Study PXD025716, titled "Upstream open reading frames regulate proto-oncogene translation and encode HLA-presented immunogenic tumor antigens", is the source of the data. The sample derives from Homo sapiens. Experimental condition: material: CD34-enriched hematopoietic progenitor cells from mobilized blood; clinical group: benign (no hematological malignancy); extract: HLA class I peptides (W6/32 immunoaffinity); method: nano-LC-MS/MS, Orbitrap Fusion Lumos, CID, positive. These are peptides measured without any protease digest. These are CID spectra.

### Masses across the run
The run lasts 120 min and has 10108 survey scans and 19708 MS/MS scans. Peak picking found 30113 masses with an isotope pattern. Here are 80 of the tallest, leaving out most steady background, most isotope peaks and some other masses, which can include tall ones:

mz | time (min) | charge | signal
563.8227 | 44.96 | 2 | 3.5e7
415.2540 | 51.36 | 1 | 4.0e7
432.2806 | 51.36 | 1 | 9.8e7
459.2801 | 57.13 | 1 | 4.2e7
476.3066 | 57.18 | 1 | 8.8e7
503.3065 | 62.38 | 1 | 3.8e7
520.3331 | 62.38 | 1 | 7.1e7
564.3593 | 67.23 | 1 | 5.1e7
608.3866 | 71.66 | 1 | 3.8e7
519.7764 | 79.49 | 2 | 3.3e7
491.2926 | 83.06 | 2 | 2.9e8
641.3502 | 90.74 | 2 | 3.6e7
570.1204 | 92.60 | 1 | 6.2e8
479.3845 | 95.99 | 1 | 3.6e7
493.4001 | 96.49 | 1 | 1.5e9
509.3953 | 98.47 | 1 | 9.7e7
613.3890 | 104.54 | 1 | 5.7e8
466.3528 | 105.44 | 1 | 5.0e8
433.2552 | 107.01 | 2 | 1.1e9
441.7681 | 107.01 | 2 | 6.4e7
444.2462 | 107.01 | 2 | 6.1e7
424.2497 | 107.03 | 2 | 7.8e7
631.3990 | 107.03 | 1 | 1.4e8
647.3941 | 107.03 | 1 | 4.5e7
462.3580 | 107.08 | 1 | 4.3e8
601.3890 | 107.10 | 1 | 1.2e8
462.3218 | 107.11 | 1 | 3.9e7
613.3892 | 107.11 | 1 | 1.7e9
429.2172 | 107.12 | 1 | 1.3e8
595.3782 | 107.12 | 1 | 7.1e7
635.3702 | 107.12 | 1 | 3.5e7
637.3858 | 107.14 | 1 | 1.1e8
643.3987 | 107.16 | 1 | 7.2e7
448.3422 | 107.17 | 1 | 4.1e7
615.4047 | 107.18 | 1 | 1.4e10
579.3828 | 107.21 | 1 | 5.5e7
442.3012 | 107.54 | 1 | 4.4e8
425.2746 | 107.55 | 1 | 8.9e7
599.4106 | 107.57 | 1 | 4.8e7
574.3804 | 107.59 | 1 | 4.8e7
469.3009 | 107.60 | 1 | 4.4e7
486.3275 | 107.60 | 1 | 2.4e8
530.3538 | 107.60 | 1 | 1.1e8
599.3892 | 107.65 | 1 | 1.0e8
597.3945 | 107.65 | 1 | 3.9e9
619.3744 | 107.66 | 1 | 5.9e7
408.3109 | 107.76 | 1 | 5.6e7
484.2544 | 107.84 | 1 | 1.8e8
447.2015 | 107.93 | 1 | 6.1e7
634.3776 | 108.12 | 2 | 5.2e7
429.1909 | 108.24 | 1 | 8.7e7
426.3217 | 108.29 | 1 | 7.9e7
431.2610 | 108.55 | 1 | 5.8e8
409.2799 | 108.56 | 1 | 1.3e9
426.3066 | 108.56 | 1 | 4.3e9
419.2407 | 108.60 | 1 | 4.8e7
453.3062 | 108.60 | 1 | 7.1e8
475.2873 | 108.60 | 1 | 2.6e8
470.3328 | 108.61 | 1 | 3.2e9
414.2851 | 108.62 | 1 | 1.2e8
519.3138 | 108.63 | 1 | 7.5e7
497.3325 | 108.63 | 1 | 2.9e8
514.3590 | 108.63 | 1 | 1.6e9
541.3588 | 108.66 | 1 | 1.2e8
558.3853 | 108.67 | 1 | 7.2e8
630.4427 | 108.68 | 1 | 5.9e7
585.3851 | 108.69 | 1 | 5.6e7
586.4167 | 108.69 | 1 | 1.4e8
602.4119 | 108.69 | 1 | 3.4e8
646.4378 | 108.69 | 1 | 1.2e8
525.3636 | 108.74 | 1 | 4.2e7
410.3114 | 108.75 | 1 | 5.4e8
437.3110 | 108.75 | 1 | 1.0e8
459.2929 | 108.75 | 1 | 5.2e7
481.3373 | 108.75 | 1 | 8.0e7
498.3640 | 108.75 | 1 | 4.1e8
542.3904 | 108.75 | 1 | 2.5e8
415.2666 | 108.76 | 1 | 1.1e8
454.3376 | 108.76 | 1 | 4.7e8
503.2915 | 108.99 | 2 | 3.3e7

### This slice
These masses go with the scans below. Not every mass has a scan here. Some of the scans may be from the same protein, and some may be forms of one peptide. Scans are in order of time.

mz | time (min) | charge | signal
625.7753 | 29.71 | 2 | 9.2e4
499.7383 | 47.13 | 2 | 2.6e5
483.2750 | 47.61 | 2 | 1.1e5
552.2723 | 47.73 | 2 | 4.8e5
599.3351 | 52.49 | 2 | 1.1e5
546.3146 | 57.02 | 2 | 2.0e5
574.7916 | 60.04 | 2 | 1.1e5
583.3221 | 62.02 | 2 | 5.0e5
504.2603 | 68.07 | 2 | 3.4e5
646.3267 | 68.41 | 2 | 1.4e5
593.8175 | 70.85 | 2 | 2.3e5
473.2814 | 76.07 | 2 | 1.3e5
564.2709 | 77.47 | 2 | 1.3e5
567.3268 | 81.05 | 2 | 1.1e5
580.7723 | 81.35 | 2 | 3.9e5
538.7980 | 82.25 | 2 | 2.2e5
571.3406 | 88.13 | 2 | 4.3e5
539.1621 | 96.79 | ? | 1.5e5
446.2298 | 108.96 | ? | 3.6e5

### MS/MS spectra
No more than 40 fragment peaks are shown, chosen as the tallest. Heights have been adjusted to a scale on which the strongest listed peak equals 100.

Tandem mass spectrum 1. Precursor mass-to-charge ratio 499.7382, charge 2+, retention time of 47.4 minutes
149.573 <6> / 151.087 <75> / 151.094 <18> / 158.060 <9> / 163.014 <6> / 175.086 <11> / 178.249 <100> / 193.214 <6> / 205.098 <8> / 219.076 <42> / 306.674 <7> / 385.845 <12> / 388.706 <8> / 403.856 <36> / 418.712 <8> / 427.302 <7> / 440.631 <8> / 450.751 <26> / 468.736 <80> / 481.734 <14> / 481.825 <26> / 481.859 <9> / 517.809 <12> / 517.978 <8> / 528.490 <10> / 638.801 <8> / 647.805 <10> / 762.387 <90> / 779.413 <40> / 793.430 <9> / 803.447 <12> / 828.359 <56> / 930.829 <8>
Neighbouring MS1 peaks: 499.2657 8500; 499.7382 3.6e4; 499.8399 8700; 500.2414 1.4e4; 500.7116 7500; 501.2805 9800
Candidate: unknown

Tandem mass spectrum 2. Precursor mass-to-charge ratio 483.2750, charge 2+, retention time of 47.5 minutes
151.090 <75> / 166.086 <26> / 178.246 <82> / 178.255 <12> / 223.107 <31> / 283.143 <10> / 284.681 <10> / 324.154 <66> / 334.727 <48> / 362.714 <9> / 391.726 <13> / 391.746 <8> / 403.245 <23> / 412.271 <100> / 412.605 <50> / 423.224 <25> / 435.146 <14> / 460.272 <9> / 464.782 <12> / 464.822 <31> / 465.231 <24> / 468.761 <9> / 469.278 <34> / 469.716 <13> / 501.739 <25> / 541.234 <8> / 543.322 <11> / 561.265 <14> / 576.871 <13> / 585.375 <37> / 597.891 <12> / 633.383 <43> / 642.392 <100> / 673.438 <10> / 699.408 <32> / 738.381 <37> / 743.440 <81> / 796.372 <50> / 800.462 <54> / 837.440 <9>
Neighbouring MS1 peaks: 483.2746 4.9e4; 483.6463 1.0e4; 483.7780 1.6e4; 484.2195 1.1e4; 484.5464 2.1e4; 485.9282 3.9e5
Candidate: RVTSVVTGF
Estimated probability: 99%
Protein: N-acetyllactosaminide beta-1,3-N-acetylglucosaminyltransferase 2 (B3GNT2, Q9NY97)
Peaks accounted for: 166.086 is y1 +F | 223.107 is y2 +G | 324.154 is y3 +T | 423.224 is y4 +V | 543.322 is b5 | 642.392 is b6 +V | 743.440 is b7 +T | 800.462 is b8 +G | 391.726 is b8-H2O(2+)

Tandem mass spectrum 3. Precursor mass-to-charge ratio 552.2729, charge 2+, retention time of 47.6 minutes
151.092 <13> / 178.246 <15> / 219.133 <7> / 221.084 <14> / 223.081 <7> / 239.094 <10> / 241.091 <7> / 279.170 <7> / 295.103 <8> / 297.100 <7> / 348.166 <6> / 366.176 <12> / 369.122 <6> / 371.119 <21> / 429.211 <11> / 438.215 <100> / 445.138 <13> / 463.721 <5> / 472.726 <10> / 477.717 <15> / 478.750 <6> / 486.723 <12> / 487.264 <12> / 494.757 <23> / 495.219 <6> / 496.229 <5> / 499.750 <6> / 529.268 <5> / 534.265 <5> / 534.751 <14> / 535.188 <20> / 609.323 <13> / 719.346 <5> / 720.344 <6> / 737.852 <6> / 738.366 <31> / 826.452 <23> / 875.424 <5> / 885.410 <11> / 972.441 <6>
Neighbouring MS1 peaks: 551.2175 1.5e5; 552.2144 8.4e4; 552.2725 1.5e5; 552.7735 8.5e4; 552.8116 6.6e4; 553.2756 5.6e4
Candidate: DLHEKDFSL
Estimated probability: 99%
Protein: Protein mono-ADP-ribosyltransferase PARP4 (PARP4, Q9UKK3)
Peaks accounted for: 219.133 is y2 +SL | 609.323 is y5 +KDF | 738.366 is y6 +E | 875.424 is y7 +H | 438.215 is y7(2+) | 494.757 is y8(2+) +L | 366.176 is b3 +DLH | 495.219 is b4 +E | 885.410 is b7 +KDF | 972.441 is b8 +S | 486.723 is b8(2+) | 429.211 is y7-H2O(2+) | 348.166 is b3-H2O | 477.717 is b8-H2O(2+)

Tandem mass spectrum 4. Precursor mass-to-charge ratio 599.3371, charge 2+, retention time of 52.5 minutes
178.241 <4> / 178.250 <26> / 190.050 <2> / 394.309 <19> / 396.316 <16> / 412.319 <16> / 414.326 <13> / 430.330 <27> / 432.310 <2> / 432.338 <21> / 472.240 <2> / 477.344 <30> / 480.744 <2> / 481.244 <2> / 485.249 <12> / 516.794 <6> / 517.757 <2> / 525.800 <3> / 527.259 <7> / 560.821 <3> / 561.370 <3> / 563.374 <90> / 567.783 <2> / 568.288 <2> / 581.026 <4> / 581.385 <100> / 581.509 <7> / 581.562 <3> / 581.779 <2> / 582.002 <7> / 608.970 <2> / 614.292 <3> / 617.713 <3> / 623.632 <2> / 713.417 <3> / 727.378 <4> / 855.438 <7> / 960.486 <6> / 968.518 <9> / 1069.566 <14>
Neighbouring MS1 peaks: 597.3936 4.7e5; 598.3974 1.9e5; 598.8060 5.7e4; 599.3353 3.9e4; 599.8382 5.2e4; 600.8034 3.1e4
Candidate: KTLQLEYRF
Estimated probability: 90%
Protein: Copine-1 (CPNE1, Q99829)
Peaks accounted for: 485.249 is y3 +YRF | 614.292 is y4 +E | 727.378 is y5 +L | 855.438 is y6 +Q | 968.518 is y7 +L | 1069.566 is y8 +T | 713.417 is b6 | 516.794 is b8(2+) +YR

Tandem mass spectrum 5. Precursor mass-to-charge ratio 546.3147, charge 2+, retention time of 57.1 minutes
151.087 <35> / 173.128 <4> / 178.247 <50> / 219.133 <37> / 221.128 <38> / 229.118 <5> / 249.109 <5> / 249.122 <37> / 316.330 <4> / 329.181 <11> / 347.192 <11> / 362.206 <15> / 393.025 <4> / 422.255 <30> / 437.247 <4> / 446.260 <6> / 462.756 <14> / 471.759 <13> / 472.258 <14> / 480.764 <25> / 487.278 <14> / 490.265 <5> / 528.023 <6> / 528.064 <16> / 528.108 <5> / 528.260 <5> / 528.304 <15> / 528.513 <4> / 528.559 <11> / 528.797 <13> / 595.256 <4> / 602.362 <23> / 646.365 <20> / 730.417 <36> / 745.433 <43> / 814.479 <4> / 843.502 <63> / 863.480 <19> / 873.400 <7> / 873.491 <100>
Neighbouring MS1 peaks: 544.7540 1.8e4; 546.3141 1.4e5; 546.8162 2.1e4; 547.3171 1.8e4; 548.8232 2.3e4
Candidate: TFIQRVQSL
Estimated probability: 99%
Protein: DENN domain-containing protein 3 (DENND3, A2RUS2)
Peaks accounted for: 219.133 is y2 +SL | 347.192 is y3 +Q | 446.260 is y4 +V | 602.362 is y5 +R | 730.417 is y6 +Q | 843.502 is y7 +I | 422.255 is y7(2+) | 249.122 is b2 +TF | 362.206 is b3 +I | 490.265 is b4 +Q | 646.365 is b5 +R | 745.433 is b6 +V | 873.491 is b7 +Q | 437.247 is b7(2+) | 480.764 is b8(2+) +S | 329.181 is y3-H2O | 487.278 is y8-NH3(2+) | 472.258 is b4-H2O | 471.759 is b8-H2O(2+) | 221.128 is a2

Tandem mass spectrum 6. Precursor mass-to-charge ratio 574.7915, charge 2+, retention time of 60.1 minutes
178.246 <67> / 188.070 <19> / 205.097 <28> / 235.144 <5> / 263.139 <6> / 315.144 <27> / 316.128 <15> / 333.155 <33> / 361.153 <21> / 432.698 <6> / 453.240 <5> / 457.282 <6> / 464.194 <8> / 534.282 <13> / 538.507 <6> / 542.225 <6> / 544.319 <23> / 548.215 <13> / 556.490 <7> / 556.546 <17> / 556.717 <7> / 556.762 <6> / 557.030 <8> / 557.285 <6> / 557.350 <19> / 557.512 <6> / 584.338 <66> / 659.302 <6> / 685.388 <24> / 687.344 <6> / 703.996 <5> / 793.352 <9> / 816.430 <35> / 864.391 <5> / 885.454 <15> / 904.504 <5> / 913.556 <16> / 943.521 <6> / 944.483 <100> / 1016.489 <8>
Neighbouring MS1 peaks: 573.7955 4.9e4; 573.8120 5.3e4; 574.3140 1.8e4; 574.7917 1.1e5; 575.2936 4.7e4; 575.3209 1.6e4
Candidate: KVQDITMQW
Estimated probability: 99%
Protein: mRNA export factor GLE1 (GLE1, Q53GS7)
Peaks accounted for: 205.097 is y1 +W | 333.155 is y2 +Q | 464.194 is y3 +M | 793.352 is y6 +DIT | 584.338 is b5 | 685.388 is b6 +T | 816.430 is b7 +M | 944.483 is b8 +Q | 315.144 is y2-H2O | 316.128 is y2-NH3 | 548.215 is y4-NH3 | 453.240 is b4-H2O | 361.153 is internal TMQ

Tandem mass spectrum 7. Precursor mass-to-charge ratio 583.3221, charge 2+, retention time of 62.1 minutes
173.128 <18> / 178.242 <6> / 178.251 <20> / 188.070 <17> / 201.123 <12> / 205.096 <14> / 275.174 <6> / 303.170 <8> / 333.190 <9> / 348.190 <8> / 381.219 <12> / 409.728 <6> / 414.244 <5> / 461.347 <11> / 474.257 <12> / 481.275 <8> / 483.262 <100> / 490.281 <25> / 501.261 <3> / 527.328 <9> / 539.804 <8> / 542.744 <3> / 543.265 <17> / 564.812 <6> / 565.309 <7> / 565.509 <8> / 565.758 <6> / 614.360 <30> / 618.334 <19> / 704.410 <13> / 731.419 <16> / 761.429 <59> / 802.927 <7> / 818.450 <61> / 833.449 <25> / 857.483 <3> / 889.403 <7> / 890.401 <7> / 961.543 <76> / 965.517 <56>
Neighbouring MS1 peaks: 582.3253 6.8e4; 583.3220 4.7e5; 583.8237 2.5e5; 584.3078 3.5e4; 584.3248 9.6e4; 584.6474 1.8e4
Candidate: SLFSLREKW
Estimated probability: 99%
Protein: Sister chromatid cohesion protein DCC1 (DSCC1, Q9BVC3)
Peaks accounted for: 205.096 is y1 +W | 333.190 is y2 +K | 618.334 is y4 +RE | 731.419 is y5 +L | 818.450 is y6 +S | 409.728 is y6(2+) | 965.517 is y7 +F | 483.262 is y7(2+) | 539.804 is y8(2+) +L | 201.123 is b2 +SL | 348.190 is b3 +F | 704.410 is b6 +SLR | 833.449 is b7 +E | 961.543 is b8 +K | 481.275 is b8(2+) | 474.257 is y7-H2O(2+) | 173.128 is a2 | 414.244 is internal REK | 527.328 is internal LREK

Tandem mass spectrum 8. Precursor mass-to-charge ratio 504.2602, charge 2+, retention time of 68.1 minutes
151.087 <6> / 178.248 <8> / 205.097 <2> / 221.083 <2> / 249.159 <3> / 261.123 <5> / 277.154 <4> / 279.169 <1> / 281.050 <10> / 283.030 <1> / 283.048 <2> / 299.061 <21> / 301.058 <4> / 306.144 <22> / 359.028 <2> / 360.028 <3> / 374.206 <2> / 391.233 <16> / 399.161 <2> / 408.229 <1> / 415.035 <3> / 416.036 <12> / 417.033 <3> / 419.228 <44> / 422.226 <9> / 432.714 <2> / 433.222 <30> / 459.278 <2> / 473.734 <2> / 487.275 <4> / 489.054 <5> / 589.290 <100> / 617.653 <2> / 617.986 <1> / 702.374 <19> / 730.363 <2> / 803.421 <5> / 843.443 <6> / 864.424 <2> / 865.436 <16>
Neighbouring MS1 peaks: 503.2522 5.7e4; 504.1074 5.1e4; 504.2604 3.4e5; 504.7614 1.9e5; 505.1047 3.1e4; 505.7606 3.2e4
Candidate: AAYLPRMW
Estimated probability: 99%
Protein: Protein mono-ADP-ribosyltransferase PARP4 (PARP4, Q9UKK3)
Peaks accounted for: 205.097 is y1 +W | 589.290 is y4 +PRM | 702.374 is y5 +L | 865.436 is y6 +Y | 433.222 is y6(2+) | 306.144 is b3 +AAY | 419.228 is b4 +L | 803.421 is b7 +PRM | 391.233 is a4 | 249.159 is internal YL-CO | 277.154 is internal YL | 374.206 is internal YLP

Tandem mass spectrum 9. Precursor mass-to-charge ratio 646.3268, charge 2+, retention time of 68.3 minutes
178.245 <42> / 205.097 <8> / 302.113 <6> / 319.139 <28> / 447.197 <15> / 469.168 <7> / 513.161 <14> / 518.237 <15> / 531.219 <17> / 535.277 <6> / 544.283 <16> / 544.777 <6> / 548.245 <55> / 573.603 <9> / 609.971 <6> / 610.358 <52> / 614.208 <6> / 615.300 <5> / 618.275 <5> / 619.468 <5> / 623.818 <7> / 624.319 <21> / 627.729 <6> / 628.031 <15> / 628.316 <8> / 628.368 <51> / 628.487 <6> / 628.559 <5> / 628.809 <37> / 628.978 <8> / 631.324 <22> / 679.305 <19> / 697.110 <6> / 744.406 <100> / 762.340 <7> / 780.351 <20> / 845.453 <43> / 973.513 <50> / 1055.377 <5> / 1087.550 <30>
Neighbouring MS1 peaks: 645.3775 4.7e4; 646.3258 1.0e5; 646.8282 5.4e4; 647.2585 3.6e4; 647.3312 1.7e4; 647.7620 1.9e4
Candidate: RTMELLTQNW
Estimated probability: 99%
Protein: Abnormal spindle-like microcephaly-associated protein (ASPM, Q8IZT6)
Peaks accounted for: 205.097 is y1 +W | 319.139 is y2 +N | 447.197 is y3 +Q | 548.245 is y4 +T | 518.237 is b4 | 631.324 is b5 +L | 744.406 is b6 +L | 845.453 is b7 +T | 973.513 is b8 +Q | 1087.550 is b9 +N | 544.283 is b9(2+) | 302.113 is y2-NH3 | 531.219 is y4-NH3 | 535.277 is b9-H2O(2+)

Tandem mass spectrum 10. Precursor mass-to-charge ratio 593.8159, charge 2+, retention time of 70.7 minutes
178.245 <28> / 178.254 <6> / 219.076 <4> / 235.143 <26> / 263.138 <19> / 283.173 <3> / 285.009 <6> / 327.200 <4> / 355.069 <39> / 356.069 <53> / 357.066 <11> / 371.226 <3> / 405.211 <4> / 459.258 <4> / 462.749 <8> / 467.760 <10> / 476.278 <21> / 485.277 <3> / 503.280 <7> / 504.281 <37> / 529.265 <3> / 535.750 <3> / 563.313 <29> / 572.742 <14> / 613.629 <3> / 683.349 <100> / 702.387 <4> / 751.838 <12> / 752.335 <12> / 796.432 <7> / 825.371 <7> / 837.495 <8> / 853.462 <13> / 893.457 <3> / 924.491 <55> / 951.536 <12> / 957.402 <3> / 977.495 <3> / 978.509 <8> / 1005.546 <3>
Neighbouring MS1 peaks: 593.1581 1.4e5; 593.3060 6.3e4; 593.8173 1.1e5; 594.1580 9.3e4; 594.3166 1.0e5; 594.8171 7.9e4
Candidate: YVAGLPRFTY
Estimated probability: 99%
Protein: Kelch-like protein 36 (KLHL36, Q8N4N3)
Peaks accounted for: 683.349 is y5 | 796.432 is y6 +L | 853.462 is y7 +G | 924.491 is y8 +A | 462.749 is y8(2+) | 263.138 is b2 +YV | 504.281 is b5 +AGL | 1005.546 is b9 | 503.280 is b9(2+) | 235.143 is a2

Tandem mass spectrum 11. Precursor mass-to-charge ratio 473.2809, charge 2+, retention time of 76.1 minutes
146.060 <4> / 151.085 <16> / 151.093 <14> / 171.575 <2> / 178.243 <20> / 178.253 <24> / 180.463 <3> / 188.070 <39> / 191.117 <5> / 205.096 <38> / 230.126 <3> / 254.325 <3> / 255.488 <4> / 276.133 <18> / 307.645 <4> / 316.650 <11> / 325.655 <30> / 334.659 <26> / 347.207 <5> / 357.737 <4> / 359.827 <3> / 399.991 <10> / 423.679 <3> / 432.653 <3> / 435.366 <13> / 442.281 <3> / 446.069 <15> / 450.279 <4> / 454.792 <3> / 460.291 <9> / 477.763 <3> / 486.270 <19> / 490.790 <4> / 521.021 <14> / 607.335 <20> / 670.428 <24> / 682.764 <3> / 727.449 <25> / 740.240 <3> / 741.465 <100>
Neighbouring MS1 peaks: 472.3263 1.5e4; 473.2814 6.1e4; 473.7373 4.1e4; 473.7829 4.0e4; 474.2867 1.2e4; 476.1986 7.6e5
Candidate: FAKIPLAW
Estimated probability: 99%
Protein: Carbohydrate sulfotransferase 12 (CHST12, Q9NRB3)
Peaks accounted for: 205.096 is y1 +W | 276.133 is y2 +A | 486.270 is y4 +PL | 727.449 is y6 +KI | 347.207 is b3 +FAK | 460.291 is b4 +I | 670.428 is b6 +PL | 741.465 is b7 +A | 442.281 is b4-H2O | 191.117 is a2

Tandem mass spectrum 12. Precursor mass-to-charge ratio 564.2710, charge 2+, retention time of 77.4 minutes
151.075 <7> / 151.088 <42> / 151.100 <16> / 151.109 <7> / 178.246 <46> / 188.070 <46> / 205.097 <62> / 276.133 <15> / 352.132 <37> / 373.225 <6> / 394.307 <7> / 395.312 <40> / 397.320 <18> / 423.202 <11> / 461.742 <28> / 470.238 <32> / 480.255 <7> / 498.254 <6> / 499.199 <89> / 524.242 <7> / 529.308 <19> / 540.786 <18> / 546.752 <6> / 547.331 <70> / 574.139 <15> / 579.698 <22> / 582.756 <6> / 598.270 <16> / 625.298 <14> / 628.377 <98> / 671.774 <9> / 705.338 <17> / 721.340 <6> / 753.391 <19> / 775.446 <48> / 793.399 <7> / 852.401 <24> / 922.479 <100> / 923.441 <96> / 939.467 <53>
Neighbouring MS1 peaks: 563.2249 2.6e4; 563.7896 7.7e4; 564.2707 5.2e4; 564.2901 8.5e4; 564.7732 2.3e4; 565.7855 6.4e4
Candidate: GMWKTTFAW
Estimated probability: 99%
Protein: Lysine-specific demethylase 4B (KDM4B, O94953) (or a close relative)
Peaks accounted for: 205.097 is y1 +W | 276.133 is y2 +A | 423.202 is y3 +F | 625.298 is y5 +TT | 753.391 is y6 +K | 939.467 is y7 +W | 470.238 is y7(2+) | 705.338 is b6 | 852.401 is b7 +F | 923.441 is b8 +A
Further peaks fit a co-eluting peptide: RSLTAVFM(ox)W (2+), giving 352.132 is y2 | 499.199 is y3 | 529.308 is b5 | 598.270 is y4 | 628.377 is b6 | 775.446 is b7 | 922.479 is b8

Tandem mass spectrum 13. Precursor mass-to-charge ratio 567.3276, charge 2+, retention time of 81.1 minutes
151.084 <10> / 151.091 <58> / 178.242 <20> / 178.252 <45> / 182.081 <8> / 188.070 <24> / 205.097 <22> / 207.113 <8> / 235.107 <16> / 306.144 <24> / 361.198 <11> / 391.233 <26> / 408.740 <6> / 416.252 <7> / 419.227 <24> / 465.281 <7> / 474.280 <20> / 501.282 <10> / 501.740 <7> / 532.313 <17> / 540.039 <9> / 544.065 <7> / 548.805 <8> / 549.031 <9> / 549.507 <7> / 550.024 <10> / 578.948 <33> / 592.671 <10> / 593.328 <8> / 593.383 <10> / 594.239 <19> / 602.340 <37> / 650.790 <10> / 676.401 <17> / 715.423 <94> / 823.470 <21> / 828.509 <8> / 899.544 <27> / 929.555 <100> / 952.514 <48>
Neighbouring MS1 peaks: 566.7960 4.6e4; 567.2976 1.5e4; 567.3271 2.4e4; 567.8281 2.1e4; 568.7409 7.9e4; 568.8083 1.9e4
Candidate: YAAIIQLRW
Estimated probability: 99%
Protein: mRNA export factor GLE1 (GLE1, Q53GS7)
Peaks accounted for: 205.097 is y1 +W | 361.198 is y2 +R | 474.280 is y3 +L | 602.340 is y4 +Q | 715.423 is y5 +I | 828.509 is y6 +I | 899.544 is y7 +A | 235.107 is b2 +YA | 306.144 is b3 +A | 419.227 is b4 +I | 532.313 is b5 +I | 929.555 is b8 +QLR | 465.281 is b8(2+) | 207.113 is a2 | 391.233 is a4
Further peaks fit a co-eluting peptide: KSLSFLFEY (2+), giving 182.081 is y1 | 416.252 is b4 | 676.401 is b6 | 823.470 is b7 | 952.514 is b8

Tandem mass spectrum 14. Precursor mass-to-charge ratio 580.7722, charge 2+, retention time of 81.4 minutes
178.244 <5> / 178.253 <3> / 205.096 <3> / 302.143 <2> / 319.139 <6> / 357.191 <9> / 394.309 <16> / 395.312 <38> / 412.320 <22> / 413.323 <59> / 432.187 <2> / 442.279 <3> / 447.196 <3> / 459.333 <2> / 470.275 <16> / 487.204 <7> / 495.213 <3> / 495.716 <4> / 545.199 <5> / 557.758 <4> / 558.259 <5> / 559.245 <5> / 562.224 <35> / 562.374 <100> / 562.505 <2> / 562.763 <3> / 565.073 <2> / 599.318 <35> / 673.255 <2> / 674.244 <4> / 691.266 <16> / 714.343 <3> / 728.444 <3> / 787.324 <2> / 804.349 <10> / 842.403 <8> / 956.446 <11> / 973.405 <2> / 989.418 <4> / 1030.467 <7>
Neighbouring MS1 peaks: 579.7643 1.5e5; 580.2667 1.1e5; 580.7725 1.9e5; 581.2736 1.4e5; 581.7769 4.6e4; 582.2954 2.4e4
Candidate: AVWIEDQNW
Estimated probability: 99%
Protein: Signal transducer and activator of transcription 2 (STAT2, P52630)
Peaks accounted for: 205.096 is y1 +W | 319.139 is y2 +N | 447.196 is y3 +Q | 562.224 is y4 +D | 691.266 is y5 +E | 804.349 is y6 +I | 357.191 is b3 +AVW | 470.275 is b4 +I | 599.318 is b5 +E | 714.343 is b6 +D | 842.403 is b7 +Q | 956.446 is b8 +N | 545.199 is y4-NH3 | 673.255 is y5-H2O | 674.244 is y5-NH3 | 787.324 is y6-NH3 | 973.405 is y7-NH3 | 442.279 is a4

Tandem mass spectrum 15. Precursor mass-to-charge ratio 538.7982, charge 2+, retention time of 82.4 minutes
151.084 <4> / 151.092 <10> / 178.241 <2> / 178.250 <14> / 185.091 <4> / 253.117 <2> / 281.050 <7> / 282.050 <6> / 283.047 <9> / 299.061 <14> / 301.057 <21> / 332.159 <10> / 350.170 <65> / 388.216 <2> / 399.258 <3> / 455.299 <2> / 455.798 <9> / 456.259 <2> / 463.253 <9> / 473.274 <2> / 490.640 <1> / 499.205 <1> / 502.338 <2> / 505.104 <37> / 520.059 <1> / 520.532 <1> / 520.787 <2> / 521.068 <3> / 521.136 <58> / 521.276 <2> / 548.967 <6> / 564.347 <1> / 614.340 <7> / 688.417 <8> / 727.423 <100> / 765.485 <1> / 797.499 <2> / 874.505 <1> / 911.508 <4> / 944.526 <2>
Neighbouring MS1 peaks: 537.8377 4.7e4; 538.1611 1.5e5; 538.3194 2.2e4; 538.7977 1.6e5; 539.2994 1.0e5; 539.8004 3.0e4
Candidate: RIASWLPSF
Estimated probability: 99%
Protein: E3 ubiquitin-protein ligase AMFR (AMFR, Q9UKV5)
Peaks accounted for: 253.117 is y2 +SF | 350.170 is y3 +P | 463.253 is y4 +L | 614.340 is b5 | 727.423 is b6 +L | 911.508 is b8 +PS | 456.259 is b8(2+) | 332.159 is y3-H2O | 185.091 is internal PS

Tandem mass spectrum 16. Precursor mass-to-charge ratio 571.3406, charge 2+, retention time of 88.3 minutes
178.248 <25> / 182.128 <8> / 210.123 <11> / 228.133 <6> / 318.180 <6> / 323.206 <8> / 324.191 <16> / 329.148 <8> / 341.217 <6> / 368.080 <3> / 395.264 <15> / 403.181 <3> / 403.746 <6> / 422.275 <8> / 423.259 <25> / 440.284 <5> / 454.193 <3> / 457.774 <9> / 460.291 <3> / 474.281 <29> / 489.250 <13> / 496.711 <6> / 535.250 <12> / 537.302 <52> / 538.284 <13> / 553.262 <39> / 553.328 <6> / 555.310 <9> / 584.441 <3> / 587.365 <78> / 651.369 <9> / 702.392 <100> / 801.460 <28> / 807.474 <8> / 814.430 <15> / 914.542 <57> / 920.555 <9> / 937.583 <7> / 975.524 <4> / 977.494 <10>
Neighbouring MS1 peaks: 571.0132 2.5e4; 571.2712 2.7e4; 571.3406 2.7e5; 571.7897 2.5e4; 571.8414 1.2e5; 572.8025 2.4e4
Candidate: QVLVDIRLW
Estimated probability: 99%
Protein: Anillin (ANLN, Q9NQW6)
Peaks accounted for: 318.180 is y2 +LW | 474.281 is y3 +R | 587.365 is y4 +I | 702.392 is y5 +D | 801.460 is y6 +V | 914.542 is y7 +L | 457.774 is y7(2+) | 228.133 is b2 +QV | 341.217 is b3 +L | 440.284 is b4 +V | 555.310 is b5 +D | 937.583 is b8 +IRL | 210.123 is b2-H2O | 323.206 is b3-H2O | 324.191 is b3-NH3 | 422.275 is b4-H2O | 423.259 is b4-NH3 | 537.302 is b5-H2O | 538.284 is b5-NH3 | 651.369 is b6-NH3 | 807.474 is b7-NH3 | 403.746 is b7-H2O(2+) | 920.555 is b8-NH3 | 460.291 is b8-H2O(2+)

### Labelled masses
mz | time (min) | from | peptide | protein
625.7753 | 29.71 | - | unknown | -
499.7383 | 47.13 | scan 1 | unknown | -
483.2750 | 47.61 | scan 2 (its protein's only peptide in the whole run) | RVTSVVTGF | B3GNT2 (rests on one peptide)
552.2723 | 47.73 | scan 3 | DLHEKDFSL | PARP4
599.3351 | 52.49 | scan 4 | KTLQLEYRF | CPNE1
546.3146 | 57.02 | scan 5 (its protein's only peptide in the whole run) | TFIQRVQSL | DENND3 (rests on one peptide)
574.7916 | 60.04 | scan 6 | KVQDITMQW | GLE1
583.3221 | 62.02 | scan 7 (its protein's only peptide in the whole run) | SLFSLREKW | DSCC1 (rests on one peptide)
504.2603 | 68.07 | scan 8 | AAYLPRMW | PARP4
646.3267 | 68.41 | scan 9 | RTMELLTQNW | ASPM
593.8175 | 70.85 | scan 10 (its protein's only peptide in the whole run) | YVAGLPRFTY | KLHL36 (rests on one peptide)
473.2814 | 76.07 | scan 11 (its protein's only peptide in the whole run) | FAKIPLAW | CHST12 (rests on one peptide)
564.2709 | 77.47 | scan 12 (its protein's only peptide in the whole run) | GMWKTTFAW | KDM4B (or a close relative) (rests on one peptide)
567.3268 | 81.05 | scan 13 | YAAIIQLRW | GLE1
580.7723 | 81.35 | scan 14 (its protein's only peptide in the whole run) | AVWIEDQNW | STAT2 (rests on one peptide)
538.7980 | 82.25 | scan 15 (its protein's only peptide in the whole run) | RIASWLPSF | AMFR (rests on one peptide)
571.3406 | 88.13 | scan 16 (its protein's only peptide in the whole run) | QVLVDIRLW | ANLN (rests on one peptide)
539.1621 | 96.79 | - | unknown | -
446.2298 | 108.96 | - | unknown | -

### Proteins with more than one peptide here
- Scans 3 and 8: 2 peptides of Protein mono-ADP-ribosyltransferase PARP4 (PARP4, Q9UKK3). These scans cover residues 512-520 and 837-844 of its 1724 residues.
- Scans 6 and 13: 2 peptides of mRNA export factor GLE1 (GLE1, Q53GS7). These scans cover residues 381-389 and 577-585 of its 698 residues.